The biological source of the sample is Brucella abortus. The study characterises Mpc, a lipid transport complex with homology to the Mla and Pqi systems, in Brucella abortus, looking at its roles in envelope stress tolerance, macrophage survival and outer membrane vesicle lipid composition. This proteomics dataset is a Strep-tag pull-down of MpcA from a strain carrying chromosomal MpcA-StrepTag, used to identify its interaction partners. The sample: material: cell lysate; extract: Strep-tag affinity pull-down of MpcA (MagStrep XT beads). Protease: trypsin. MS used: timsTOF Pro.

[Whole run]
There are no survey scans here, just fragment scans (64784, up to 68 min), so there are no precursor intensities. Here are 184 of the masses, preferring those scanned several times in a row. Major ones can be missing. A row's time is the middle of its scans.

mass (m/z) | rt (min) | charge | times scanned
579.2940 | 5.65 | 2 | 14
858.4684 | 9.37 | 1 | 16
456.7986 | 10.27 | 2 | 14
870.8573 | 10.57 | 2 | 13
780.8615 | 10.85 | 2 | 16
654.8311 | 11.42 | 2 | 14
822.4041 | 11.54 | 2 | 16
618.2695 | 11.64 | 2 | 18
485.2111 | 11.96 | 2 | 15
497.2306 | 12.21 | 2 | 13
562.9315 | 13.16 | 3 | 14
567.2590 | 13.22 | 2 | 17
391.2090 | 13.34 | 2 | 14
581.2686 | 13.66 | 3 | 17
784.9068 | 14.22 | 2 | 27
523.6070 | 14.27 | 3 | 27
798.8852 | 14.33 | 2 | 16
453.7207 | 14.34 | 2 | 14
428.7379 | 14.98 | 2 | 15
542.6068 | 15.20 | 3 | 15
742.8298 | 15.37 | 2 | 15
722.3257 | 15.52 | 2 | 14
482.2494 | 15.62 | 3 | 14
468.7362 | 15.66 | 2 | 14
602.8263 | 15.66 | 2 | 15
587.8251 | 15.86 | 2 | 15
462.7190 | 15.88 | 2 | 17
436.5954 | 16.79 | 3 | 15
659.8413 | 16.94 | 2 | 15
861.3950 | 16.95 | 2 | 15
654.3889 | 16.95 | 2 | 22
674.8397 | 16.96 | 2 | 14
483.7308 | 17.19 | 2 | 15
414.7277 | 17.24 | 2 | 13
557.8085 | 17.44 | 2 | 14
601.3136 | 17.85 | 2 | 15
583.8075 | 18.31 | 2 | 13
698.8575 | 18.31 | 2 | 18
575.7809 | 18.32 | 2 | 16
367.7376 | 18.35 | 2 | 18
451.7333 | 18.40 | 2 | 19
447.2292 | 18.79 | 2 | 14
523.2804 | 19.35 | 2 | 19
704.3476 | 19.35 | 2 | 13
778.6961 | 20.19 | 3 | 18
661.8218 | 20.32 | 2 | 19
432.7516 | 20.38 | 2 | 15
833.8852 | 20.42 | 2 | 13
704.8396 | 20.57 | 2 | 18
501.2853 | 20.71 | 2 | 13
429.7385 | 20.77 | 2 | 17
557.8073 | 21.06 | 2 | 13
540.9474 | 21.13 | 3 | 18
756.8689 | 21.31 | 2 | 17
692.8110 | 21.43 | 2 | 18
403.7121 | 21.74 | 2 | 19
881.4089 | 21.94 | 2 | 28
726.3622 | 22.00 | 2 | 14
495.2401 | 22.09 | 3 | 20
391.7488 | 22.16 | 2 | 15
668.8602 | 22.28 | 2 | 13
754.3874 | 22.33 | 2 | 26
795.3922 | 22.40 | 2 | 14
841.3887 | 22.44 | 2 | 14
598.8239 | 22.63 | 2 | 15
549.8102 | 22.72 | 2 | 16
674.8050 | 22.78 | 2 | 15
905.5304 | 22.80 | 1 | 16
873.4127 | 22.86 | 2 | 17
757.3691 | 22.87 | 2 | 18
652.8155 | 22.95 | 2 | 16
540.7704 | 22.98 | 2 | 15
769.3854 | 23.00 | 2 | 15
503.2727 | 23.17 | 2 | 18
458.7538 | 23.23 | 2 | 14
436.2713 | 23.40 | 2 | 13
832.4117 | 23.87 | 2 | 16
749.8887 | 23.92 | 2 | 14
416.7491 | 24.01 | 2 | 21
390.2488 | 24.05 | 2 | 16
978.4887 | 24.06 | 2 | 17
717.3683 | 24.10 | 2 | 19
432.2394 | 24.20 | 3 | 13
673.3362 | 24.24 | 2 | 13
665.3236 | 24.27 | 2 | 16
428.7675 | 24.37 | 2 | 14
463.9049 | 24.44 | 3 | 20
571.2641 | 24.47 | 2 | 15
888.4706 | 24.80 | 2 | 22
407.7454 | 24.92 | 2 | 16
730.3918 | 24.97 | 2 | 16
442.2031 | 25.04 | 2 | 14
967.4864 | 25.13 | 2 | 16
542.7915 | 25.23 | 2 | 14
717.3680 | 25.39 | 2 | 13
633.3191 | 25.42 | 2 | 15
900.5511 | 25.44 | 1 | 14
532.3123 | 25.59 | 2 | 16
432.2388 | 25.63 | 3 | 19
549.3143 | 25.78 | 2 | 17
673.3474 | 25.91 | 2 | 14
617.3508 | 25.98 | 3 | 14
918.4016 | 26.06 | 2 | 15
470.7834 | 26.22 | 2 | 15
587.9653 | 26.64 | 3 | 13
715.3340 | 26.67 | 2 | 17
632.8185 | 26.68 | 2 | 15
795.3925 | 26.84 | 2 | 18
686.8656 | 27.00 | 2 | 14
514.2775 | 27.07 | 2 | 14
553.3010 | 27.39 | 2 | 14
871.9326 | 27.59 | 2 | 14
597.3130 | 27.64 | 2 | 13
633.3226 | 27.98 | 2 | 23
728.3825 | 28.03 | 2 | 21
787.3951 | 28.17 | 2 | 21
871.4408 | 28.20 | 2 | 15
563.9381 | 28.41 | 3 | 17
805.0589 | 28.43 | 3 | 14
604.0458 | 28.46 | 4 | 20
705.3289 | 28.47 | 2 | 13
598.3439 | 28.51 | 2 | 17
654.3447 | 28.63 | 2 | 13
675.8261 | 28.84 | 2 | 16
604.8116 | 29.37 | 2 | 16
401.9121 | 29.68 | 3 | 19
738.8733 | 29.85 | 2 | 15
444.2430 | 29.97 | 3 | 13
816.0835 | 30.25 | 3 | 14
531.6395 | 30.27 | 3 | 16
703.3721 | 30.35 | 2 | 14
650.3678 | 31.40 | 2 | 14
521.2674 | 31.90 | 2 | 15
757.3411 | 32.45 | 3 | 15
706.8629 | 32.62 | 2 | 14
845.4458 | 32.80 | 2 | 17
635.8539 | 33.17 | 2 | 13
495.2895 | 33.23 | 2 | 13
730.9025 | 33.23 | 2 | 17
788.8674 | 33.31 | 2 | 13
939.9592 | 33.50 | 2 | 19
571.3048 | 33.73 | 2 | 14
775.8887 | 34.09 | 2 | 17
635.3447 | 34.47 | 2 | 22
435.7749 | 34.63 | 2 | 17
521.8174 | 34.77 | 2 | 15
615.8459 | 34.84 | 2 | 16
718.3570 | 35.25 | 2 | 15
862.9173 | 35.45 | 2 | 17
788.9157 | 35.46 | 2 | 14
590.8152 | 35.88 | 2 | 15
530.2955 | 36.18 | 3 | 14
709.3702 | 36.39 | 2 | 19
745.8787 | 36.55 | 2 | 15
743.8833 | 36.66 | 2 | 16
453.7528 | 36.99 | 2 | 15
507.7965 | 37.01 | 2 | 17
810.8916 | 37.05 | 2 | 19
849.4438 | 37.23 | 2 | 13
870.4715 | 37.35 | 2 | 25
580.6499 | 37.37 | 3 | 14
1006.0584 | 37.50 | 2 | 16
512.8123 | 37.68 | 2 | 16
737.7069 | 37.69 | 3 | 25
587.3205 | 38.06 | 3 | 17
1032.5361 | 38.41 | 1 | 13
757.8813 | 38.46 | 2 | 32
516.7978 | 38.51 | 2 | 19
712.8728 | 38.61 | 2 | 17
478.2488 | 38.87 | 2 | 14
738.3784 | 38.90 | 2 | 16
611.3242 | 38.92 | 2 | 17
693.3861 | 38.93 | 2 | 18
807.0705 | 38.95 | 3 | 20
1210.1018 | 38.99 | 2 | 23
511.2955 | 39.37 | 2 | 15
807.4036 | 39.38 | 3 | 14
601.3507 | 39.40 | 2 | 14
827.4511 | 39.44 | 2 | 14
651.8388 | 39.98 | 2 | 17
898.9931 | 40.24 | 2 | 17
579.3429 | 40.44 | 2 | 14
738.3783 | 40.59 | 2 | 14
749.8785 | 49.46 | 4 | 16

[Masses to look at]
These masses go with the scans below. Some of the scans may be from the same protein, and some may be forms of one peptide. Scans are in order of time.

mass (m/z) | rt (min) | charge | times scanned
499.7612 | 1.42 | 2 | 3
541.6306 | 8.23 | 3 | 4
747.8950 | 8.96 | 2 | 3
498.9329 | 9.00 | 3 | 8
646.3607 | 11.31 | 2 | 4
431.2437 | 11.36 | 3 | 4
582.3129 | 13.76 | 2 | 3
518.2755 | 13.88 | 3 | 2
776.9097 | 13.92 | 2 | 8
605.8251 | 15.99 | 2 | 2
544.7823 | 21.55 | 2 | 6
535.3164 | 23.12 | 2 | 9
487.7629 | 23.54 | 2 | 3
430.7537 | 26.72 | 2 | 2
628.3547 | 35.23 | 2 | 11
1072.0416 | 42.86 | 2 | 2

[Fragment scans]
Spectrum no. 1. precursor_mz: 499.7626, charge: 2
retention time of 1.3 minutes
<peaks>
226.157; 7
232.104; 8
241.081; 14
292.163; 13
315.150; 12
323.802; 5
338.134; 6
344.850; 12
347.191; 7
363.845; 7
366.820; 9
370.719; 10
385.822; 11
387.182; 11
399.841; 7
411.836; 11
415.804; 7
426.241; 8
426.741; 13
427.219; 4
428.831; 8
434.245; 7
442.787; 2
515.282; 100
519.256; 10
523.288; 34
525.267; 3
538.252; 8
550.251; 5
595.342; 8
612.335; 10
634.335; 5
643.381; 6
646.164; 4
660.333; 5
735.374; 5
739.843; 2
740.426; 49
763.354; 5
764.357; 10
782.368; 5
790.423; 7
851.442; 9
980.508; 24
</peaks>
Marked peaks:
226.16	internal PK
241.08	b2-H2O
338.13	b3-H2O
347.19	y3
370.72	y7 2+
426.24	y8-H2O 2+
515.28	y5
523.29	internal PKPAE
643.38	y6
740.43	y7
763.35	b7-H2O
764.36	b7-NH3
Potential peptides:
* EEPKPAEAK	secure

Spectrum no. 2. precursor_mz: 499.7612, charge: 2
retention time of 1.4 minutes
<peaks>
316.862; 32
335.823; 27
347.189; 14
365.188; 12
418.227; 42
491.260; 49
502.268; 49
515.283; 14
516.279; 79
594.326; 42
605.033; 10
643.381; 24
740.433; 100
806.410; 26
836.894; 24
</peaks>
The same precursor as scan 1 and at about the same time. The peaks in common include that scan's y3, y5, y6 and y7.
Marked peaks:
347.19	y3
418.23	y4
515.28	y5
594.33	internal PKPAEA
643.38	y6
740.43	y7
Potential peptides:
* EEPKPAEAK	secure

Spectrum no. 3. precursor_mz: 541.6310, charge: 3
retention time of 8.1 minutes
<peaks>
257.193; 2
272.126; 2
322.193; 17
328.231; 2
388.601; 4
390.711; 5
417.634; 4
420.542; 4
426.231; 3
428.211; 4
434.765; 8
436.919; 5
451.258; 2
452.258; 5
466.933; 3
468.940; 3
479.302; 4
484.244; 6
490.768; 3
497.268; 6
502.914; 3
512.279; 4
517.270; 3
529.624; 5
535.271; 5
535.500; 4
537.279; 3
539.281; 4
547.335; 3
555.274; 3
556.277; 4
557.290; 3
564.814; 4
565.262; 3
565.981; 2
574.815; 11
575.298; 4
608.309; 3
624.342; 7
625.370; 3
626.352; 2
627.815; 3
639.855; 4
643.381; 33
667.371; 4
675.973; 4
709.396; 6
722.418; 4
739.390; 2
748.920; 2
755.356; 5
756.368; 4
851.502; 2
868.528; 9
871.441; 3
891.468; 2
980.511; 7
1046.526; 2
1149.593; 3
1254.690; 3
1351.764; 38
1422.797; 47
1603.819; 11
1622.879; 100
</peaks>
Marked peaks:
272.13	b3
322.19	y6 2+
434.77	y8 2+
451.26	y12 3+
484.24	internal PKEE
490.77	y9-NH3 2+
497.27	b5
539.28	b10 2+
608.31	b6-H2O
625.37	y6-H2O
626.35	y6-NH3
643.38	y6
667.37	y12-H2O 2+
755.36	b7
851.50	y8-NH3
868.53	y8
980.51	b9
1254.69	y11
1351.76	y12
1422.80	y13
1622.88	precursor
Potential peptides:
* AEAPKEEPKPAEAKK	secure

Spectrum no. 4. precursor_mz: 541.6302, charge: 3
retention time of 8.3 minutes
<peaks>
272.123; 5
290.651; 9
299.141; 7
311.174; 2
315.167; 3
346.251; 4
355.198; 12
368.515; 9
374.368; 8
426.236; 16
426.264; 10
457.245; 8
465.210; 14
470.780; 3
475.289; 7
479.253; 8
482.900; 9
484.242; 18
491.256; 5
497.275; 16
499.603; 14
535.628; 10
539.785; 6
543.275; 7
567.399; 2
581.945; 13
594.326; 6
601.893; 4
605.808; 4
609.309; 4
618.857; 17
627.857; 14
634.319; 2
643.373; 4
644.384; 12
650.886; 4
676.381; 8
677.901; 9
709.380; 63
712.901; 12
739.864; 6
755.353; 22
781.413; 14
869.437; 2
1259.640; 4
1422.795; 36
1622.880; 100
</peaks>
Same precursor as scan 3 and at about the same time. The peaks in common include scan 3's b3, b5, b7, y6 and y13.
Marked peaks:
272.12	b3
346.25	y3
355.20	internal PKE
426.24	internal EAPK
475.29	y4
479.25	b5-H2O
484.24	internal PKEE
497.28	b5
535.63	precursor-H2O 3+
594.33	internal PKPAEA
618.86	y11-H2O 2+
627.86	y11 2+
643.37	y6
676.38	y12 2+
755.35	b7
1259.64	b12-H2O
1422.80	y13
1622.88	precursor
Potential peptides:
* AEAPKEEPKPAEAKK	secure

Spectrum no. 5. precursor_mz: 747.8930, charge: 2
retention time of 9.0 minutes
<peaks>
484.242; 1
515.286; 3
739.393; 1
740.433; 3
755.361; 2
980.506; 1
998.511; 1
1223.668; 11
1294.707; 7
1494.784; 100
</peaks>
Compared with scan 4, the neutral mass is about 128.10 Da lighter. Shared peaks include that scan's b7. Shifted by that mass: scan 4's y6 to 515.29 (y5 here), y13 to 1294.71 (y12 here).
Marked peaks:
484.24	internal PKEE
515.29	y5
740.43	y7
755.36	b7
980.51	b9
998.51	y9
1223.67	y11
1294.71	y12
1494.78	precursor
Potential peptides:
* AEAPKEEPKPAEAK	probable

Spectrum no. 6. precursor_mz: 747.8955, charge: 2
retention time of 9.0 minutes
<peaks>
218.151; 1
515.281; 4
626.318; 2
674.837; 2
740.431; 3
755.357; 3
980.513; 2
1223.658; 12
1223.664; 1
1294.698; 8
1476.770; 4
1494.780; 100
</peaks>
The same precursor as scan 5 and at about the same time. The peaks in common include that scan's b7, b9, y5, y7, y11 and y12.
Marked peaks:
218.15	y2
515.28	y5
626.32	b6
674.84	b13 2+
740.43	y7
755.36	b7
980.51	b9
1223.66	y11
1294.70	y12
1494.78	precursor
Potential peptides:
* AEAPKEEPKPAEAK	secure

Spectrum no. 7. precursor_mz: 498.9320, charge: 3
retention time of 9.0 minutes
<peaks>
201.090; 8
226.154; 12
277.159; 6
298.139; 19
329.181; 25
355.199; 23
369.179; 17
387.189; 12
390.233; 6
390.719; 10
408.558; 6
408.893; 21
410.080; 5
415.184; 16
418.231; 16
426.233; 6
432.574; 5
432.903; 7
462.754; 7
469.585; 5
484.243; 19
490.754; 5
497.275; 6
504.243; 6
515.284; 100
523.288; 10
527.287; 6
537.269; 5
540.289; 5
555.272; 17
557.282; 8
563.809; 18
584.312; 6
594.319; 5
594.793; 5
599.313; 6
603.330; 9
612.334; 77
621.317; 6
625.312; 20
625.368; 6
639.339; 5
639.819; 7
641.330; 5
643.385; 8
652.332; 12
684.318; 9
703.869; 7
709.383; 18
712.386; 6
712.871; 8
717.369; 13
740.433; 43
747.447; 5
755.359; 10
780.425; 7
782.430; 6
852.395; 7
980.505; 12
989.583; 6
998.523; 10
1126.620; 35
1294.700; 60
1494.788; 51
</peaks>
Same neutral mass as scan 6, at another charge and at about the same time. The peaks in common include scan 6's b7, b9, y5, y7 and y12.
Marked peaks:
201.09	b2
226.15	internal PK
298.14	internal EAP
329.18	y3-H2O
355.20	internal PKE
369.18	b4
387.19	internal KEE
408.56	y11 3+
418.23	y4
426.23	y8-H2O 2+
484.24	internal PKEE
490.75	b9 2+
497.28	b5
515.28	y5
523.29	internal PKPAE
563.81	y10 2+
603.33	y11-H2O 2+
612.33	y11 2+
625.37	y6-H2O
639.34	y12-NH3 2+
643.39	y6
703.87	y13-NH3 2+
712.39	y13 2+
740.43	y7
755.36	b7
980.51	b9
998.52	y9
1126.62	y10
1294.70	y12
1494.79	precursor
Potential peptides:
* AEAPKEEPKPAEAK	secure

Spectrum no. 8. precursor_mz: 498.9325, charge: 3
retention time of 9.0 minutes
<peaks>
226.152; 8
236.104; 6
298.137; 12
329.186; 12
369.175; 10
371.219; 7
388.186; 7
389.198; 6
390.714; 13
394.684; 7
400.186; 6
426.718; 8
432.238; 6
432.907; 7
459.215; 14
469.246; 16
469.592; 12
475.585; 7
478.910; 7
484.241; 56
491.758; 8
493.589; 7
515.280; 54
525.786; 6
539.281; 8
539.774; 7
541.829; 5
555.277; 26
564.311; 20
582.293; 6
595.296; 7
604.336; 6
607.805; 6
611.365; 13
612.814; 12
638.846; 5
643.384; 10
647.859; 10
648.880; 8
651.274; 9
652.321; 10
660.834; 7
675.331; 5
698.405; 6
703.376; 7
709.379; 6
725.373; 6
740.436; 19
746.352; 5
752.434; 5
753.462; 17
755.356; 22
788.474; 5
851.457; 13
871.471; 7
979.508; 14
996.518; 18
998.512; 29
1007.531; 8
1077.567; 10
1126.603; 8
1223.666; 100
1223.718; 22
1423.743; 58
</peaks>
Same neutral mass as scan 6, at another charge and at about the same time. The peaks in common include that scan's b7, y5, y7 and y11.
Marked peaks:
329.19	y3-H2O
369.18	b4
426.72	y8-NH3 2+
432.24	y12 3+
484.24	internal PKEE
515.28	y5
539.28	b10 2+
638.85	y12-H2O 2+
643.38	y6
647.86	y12 2+
703.38	y13-H2O 2+
740.44	y7
755.36	b7
851.46	y8-H2O
998.51	y9
1077.57	b10
1126.60	y10
1223.67	y11
1423.74	y13
Potential peptides:
* AEAPKEEPKPAEAK	secure

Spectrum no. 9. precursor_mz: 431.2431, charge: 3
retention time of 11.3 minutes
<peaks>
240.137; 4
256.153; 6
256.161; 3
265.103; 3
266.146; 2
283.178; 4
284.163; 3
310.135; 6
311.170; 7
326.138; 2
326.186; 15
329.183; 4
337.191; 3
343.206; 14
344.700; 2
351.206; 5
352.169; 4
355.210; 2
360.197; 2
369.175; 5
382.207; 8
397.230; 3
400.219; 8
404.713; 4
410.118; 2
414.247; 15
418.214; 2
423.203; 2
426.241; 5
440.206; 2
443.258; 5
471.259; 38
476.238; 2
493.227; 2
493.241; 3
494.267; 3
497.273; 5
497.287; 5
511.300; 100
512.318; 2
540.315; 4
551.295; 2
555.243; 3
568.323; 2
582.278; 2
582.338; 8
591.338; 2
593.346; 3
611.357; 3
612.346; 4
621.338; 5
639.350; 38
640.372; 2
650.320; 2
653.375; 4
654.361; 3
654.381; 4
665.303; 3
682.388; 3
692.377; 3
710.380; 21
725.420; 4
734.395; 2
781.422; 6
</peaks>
Marked peaks:
240.14	b2-H2O
256.15	y5 2+
311.17	b3-H2O
326.19	y3-NH3
329.18	b3
337.19	internal APAP
343.21	y3
382.21	b4-H2O
400.22	b4
414.25	y4
471.26	b5
511.30	y5
582.34	y6
611.36	a7
621.34	b7-H2O
639.35	b7
653.38	y7
682.39	a8
692.38	b8-H2O
710.38	b8
781.42	b9
Potential peptides:
* KEAAAPAAAPAPAR	secure

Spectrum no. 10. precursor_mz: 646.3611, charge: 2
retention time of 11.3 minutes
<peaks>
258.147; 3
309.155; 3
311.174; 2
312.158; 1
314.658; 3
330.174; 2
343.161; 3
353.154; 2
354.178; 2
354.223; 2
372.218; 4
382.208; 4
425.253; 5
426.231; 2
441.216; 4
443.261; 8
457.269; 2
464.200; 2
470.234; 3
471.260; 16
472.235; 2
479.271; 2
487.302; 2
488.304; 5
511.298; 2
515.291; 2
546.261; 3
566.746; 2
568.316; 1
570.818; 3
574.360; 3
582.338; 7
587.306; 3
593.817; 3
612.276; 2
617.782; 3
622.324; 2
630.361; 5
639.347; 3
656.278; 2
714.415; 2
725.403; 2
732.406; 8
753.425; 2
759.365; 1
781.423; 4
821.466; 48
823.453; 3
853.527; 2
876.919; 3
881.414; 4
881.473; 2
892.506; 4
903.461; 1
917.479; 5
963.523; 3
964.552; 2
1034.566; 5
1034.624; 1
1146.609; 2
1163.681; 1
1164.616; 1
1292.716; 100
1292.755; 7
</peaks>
The same neutral mass as scan 9, at another charge and at about the same time. Shared peaks include scan 9's b5, b7, b9, y5 and y6.
Marked peaks:
258.15	b2
311.17	b3-H2O
312.16	b3-NH3
343.16	internal EAAA
382.21	b4-H2O
443.26	a5
471.26	b5
511.30	y5
568.32	b6
582.34	y6
622.32	b7-NH3
639.35	b7
753.43	a9
781.42	b9
821.47	y9
892.51	y10
963.52	y11
1034.57	y12
1146.61	y13-NH3
Potential peptides:
* KEAAAPAAAPAPAR	secure

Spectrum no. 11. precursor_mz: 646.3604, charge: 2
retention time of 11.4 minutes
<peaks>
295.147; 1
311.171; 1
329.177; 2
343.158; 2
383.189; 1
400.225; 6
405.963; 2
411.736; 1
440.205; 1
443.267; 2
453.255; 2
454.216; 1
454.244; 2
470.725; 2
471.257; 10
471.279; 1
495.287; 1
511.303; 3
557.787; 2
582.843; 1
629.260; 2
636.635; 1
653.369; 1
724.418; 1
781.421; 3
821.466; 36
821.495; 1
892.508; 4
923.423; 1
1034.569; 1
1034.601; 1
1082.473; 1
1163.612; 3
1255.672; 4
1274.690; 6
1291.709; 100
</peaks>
The same neutral mass as scan 9, at another charge and at about the same time. The peaks in common include that scan's b3, b4, b5, b9, y5 and y7.
Marked peaks:
311.17	b3-H2O
329.18	b3
383.19	b4-NH3
400.23	b4
453.26	b5-H2O
471.26	b5
511.30	y5
653.37	y7
724.42	y8
781.42	b9
821.47	y9
892.51	y10
1034.57	y12
1163.61	y13
1291.71	precursor
Potential peptides:
* KEAAAPAAAPAPAR	secure

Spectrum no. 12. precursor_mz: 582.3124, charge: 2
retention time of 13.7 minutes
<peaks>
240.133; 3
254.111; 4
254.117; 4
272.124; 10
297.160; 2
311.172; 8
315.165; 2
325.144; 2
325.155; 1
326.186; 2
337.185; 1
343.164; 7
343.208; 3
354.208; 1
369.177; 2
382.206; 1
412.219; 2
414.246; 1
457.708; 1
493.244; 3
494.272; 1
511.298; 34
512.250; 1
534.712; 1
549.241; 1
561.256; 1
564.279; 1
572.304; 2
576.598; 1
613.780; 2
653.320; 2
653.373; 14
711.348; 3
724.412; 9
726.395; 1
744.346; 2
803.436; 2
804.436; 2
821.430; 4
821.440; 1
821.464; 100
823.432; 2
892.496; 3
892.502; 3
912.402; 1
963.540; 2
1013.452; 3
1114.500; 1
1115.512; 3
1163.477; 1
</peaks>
Compared with scan 11, this peptide measures about 128.10 Da lighter. Recurring here: that scan's y5, y7, y8, y9 and y10. Moved by the same mass: that scan's b4 to 272.12 (b3 here), b5 to 343.16 (b4 here), b9 to 653.32 (b8 here).
Marked peaks:
240.13	internal AAP
254.11	b3-H2O
272.12	b3
311.17	internal AAAP
315.17	a4
325.16	b4-H2O
326.19	y3-NH3
337.19	internal APAP
343.16	b4
343.21	y3
414.25	y4
493.24	b6-H2O
494.27	y5-NH3
511.30	y5
564.28	b7-H2O
653.32	b8
653.37	y7
724.41	y8
804.44	y9-NH3
821.46	y9
892.50	y10
963.54	y11
Potential peptides:
* EAAAPAAAPAPAR	secure

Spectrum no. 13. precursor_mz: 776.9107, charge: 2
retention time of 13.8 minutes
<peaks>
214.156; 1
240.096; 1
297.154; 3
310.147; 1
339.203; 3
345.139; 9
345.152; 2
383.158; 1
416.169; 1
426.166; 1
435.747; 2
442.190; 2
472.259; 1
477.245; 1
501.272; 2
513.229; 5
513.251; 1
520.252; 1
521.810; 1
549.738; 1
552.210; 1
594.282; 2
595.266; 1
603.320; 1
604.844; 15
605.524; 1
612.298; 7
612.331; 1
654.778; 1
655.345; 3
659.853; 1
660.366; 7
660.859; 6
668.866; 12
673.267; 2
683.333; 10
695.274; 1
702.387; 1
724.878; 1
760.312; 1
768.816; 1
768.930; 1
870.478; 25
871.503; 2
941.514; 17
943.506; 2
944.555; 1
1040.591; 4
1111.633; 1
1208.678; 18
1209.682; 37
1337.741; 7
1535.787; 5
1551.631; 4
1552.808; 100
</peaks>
Marked peaks:
297.15	internal QPA
339.20	internal PAVA
345.14	b3
435.75	y8 2+
442.19	b4
472.26	y4-NH3
513.23	b5
594.28	b6-H2O
595.27	b6-NH3
603.32	y5
604.84	y12 2+
612.30	b6
655.35	a7
659.85	y13-H2O 2+
660.37	y13-NH3 2+
668.87	y13 2+
683.33	b7
702.39	y6
724.88	y14-NH3 2+
870.48	y8
941.51	y9
1040.59	y10
1111.63	y11
1208.68	y12
1552.81	precursor
Potential peptides:
* SEQPAVAPAVNKGER	secure

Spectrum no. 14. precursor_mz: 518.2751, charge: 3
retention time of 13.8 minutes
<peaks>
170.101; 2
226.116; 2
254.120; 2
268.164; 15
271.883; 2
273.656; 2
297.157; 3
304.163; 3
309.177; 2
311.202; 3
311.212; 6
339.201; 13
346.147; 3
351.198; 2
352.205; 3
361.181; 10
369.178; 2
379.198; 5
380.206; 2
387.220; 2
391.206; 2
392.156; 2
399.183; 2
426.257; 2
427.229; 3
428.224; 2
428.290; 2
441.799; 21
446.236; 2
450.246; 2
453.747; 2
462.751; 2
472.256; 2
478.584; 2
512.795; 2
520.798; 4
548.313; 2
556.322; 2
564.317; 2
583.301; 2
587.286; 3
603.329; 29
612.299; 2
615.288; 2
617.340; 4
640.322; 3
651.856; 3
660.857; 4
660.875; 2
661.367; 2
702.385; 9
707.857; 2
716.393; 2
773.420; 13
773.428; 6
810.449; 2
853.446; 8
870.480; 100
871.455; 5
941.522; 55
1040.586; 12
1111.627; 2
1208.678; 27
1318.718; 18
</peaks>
The same neutral mass as scan 13, at another charge and at about the same time. Shared peaks include that scan's b6, y5, y6, y8, y9, y10, y11 and y12.
Marked peaks:
297.16	internal QPA
304.16	y2
339.20	internal PAVA
361.18	y3
387.22	y7 2+
427.23	y8-NH3 2+
462.75	y9-NH3 2+
472.26	y4-NH3
520.80	y10 2+
556.32	y11 2+
603.33	y5
612.30	b6
702.39	y6
773.43	y7
853.45	y8-NH3
870.48	y8
941.52	y9
1040.59	y10
1111.63	y11
1208.68	y12
1318.72	y13-H2O
Potential peptides:
* SEQPAVAPAVNKGER	secure

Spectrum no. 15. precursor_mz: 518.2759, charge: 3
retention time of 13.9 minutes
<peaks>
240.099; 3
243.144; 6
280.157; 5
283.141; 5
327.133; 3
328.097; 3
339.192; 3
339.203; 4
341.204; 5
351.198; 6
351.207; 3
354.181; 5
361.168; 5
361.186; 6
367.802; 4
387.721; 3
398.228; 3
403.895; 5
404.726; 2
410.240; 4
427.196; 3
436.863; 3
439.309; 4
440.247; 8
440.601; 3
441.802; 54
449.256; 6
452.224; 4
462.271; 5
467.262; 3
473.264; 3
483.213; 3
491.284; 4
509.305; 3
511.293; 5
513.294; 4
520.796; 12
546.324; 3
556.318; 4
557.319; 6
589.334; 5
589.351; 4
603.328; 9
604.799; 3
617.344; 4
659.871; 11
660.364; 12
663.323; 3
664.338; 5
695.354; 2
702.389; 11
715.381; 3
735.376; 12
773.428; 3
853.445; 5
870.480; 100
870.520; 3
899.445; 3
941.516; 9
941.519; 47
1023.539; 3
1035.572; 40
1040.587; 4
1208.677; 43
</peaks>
The same neutral mass as scan 13, in a different charge state and at about the same time. Shared peaks include scan 13's y5, y6, y8, y9, y10 and y12.
Marked peaks:
243.14	internal NK
327.13	b3-H2O
339.20	internal PAVA
361.19	y3
520.80	y10 2+
556.32	y11 2+
603.33	y5
659.87	y13-H2O 2+
660.36	y13-NH3 2+
702.39	y6
773.43	y7
853.45	y8-NH3
870.48	y8
941.52	y9
1040.59	y10
1208.68	y12
Potential peptides:
* SEQPAVAPAVNKGER	secure

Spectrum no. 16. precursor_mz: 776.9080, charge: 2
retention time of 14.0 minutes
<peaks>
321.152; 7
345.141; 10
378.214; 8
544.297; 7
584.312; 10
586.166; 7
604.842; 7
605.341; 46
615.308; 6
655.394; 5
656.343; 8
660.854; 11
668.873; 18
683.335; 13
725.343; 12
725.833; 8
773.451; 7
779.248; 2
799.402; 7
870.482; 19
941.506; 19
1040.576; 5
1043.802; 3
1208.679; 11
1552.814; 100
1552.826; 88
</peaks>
Same neutral mass as scan 14, at another charge and at about the same time. Recurring here: scan 14's y8, y9, y10 and y12.
Marked peaks:
345.14	b3
378.21	y7-H2O 2+
604.84	y12 2+
668.87	y13 2+
683.34	b7
870.48	y8
941.51	y9
1040.58	y10
1208.68	y12
1552.81	precursor
Potential peptides:
* SEQPAVAPAVNKGER	probable

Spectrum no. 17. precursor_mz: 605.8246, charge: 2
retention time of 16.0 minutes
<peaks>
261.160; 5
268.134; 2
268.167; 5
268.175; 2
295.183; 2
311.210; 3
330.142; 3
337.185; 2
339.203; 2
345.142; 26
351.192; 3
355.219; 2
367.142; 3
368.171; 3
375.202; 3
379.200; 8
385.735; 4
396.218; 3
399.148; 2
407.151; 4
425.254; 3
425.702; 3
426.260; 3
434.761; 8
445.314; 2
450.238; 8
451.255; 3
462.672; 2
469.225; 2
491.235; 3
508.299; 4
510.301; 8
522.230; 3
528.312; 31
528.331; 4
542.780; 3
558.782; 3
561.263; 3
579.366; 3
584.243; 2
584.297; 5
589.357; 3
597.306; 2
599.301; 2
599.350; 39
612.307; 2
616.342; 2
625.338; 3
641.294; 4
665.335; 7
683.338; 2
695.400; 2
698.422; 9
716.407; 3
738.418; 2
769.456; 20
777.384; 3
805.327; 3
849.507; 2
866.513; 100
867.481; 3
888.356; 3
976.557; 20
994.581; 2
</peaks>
Relative to scan 16, this peptide measures about 342.17 Da lighter. Recurring here: that scan's b3 and b7. Moved by the same mass: scan 16's y8 to 528.31 (y5 here), y9 to 599.35 (y6 here), y10 to 698.42 (y7 here), y12 to 866.51 (y9 here).
Marked peaks:
261.16	y2
268.17	internal PAV
339.20	internal PAVA
345.14	b3
528.31	y5
597.31	precursor-NH3 2+
599.35	y6
612.31	b6
665.34	b7-H2O
683.34	b7
698.42	y7
769.46	y8
866.51	y9
994.58	y10
Potential peptides:
* SEQPAVAPAVNK	secure

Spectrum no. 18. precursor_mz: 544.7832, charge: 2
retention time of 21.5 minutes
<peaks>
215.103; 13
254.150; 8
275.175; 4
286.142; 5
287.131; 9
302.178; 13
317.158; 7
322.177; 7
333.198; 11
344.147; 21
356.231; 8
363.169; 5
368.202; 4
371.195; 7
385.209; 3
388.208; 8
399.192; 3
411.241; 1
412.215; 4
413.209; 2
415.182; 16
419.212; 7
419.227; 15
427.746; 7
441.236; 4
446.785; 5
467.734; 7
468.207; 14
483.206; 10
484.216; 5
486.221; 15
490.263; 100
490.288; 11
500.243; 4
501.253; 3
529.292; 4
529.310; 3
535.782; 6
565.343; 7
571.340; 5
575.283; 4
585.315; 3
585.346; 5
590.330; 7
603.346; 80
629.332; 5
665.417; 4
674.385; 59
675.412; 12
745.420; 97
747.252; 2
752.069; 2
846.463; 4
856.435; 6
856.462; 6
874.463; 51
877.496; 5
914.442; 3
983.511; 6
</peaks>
Marked peaks:
215.10	b2
275.18	y3
302.18	y7 2+
344.15	b3
371.20	internal VEAA
385.21	internal EAAL
415.18	b4
419.23	y5
468.21	b5-H2O
486.22	b5
490.26	y6
535.78	precursor-H2O 2+
585.35	y7-H2O
603.35	y7
674.39	y8
745.42	y9
856.46	y10-H2O
874.46	y10
Potential peptides:
* DVEAALASGGAK	secure

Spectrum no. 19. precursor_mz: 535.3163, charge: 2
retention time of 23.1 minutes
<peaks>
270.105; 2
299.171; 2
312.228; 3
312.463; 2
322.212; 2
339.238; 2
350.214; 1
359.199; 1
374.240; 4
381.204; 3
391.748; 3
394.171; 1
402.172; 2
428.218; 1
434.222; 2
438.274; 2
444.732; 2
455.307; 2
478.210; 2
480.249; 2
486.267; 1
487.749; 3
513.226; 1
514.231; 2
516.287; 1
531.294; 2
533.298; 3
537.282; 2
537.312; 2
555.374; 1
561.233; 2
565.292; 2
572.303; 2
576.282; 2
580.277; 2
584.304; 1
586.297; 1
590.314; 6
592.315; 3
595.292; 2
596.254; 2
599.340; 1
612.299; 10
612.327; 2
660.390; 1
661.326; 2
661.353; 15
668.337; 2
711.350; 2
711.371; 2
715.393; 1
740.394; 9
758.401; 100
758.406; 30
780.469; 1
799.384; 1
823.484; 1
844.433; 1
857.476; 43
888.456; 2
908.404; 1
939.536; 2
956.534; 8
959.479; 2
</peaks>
Marked peaks:
312.23	b3
533.30	y5
572.30	y6-H2O
590.31	y6
661.35	y7
740.39	y8-H2O
758.41	y8
857.48	y9
956.53	y10
Potential peptides:
* IVVPAGTEGVK	secure

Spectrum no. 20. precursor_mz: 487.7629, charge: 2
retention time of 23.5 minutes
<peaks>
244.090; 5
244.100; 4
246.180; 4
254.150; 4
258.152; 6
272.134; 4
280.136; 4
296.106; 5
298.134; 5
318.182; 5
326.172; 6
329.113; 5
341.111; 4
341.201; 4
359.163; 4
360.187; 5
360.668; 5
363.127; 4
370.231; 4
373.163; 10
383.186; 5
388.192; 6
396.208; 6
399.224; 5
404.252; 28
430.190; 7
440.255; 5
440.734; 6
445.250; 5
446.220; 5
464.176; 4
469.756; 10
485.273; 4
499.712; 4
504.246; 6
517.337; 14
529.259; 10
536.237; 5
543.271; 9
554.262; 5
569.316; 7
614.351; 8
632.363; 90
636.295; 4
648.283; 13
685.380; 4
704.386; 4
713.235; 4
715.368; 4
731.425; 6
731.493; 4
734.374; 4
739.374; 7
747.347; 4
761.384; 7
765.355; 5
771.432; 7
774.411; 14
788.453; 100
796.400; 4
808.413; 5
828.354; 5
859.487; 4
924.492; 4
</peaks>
Marked peaks:
244.09	b3
246.18	y2
404.25	y4
517.34	y5
614.35	y6-H2O
632.36	y6
731.43	y7
771.43	y8-NH3
788.45	y8
859.49	y9
Potential peptides:
* DAGVDISAVK	secure

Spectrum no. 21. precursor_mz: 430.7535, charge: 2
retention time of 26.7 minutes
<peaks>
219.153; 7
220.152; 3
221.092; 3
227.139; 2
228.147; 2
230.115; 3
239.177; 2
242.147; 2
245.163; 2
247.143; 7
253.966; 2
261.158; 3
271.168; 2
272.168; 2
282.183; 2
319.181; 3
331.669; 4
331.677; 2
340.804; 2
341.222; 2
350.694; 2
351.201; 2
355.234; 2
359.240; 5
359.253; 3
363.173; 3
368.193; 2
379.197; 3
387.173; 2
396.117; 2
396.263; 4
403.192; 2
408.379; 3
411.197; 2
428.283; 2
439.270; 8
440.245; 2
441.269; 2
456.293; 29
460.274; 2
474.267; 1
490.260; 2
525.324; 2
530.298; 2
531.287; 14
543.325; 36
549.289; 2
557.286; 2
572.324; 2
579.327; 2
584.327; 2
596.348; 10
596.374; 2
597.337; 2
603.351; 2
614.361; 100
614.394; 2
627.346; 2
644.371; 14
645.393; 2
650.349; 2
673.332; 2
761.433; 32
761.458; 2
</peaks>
Marked peaks:
219.15	a2
228.15	y2-H2O
247.14	b2
272.17	y5 2+
282.18	internal PLA
359.24	y3
439.27	y4-NH3
456.29	y4
525.32	y5-H2O
543.33	y5
596.35	y6-H2O
597.34	b6-H2O
614.36	y6
761.43	y7
Potential peptides:
* VFASPLAR	secure

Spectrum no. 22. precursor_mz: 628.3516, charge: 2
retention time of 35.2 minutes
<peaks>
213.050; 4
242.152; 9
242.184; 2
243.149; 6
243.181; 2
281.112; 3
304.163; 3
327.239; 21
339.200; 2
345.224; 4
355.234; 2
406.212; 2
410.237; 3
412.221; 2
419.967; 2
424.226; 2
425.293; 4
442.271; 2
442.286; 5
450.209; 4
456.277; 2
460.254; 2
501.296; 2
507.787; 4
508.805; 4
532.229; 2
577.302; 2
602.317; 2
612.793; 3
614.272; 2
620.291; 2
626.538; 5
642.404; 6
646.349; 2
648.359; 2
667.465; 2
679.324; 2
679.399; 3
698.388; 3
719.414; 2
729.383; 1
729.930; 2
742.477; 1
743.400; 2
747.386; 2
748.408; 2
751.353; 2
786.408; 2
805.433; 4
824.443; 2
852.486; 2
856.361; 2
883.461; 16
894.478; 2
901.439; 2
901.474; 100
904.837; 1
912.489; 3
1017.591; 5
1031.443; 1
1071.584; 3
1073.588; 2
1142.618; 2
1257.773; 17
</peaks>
Marked peaks: -
Potential peptides: no reliable match

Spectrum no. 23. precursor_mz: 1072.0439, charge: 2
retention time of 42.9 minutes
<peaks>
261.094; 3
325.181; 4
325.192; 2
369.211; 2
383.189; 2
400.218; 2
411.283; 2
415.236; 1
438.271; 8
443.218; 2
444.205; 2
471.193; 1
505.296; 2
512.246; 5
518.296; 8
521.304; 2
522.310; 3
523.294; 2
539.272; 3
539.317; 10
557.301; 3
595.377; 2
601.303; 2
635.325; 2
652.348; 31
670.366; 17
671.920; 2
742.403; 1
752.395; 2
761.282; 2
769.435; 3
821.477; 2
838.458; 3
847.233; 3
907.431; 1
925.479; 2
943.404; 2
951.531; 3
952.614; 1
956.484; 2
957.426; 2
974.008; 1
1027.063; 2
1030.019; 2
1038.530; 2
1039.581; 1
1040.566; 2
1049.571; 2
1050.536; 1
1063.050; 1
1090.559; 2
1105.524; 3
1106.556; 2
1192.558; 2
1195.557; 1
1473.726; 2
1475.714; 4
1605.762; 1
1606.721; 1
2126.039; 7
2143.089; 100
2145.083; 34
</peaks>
Marked peaks:
325.19	b3
438.27	b4
518.30	y5
521.30	b5-H2O
539.32	b5
652.35	b6-H2O
670.37	b6
838.46	b8
907.43	y8
951.53	b9
1063.05	precursor-H2O 2+
1105.52	y10
1192.56	y11
1473.73	y14
2143.09	precursor
Potential peptides:
* PINITMPALSPTMEEGNLSK	probable

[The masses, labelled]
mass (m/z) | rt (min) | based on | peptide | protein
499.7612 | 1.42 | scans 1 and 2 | EEPKPAEAK | aceF
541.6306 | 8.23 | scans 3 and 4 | AEAPKEEPKPAEAKK | aceF
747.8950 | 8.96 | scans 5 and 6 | AEAPKEEPKPAEAK | aceF
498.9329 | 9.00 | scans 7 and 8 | AEAPKEEPKPAEAK | aceF
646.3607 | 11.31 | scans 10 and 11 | KEAAAPAAAPAPAR | aceF
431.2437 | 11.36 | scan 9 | KEAAAPAAAPAPAR | aceF
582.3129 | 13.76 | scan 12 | EAAAPAAAPAPAR | aceF
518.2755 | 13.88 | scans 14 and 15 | SEQPAVAPAVNKGER | aceF
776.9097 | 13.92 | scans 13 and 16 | SEQPAVAPAVNKGER | aceF
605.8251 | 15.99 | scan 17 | SEQPAVAPAVNK | aceF
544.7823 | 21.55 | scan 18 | DVEAALASGGAK | aceF
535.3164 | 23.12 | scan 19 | IVVPAGTEGVK | aceF
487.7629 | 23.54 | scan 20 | DAGVDISAVK | aceF
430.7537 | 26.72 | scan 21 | VFASPLAR | aceF
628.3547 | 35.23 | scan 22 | unknown | -
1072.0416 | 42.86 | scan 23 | PINITMPALSPTMEEGNLSK | aceF

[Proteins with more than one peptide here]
- Scans 1, 2, 3, 4, 5, 6, 7, 8, 9, 10, 11, 12, 13, 14, 15, 16, 17, 18, 19, 20, 21 and 23: 12 peptides of Acetyltransferase component of pyruvate dehydrogenase complex (aceF, Q57D12). These scans cover residues 2-21, 59-69, 97-147, 152-161 and 173-184 of its 447 residues.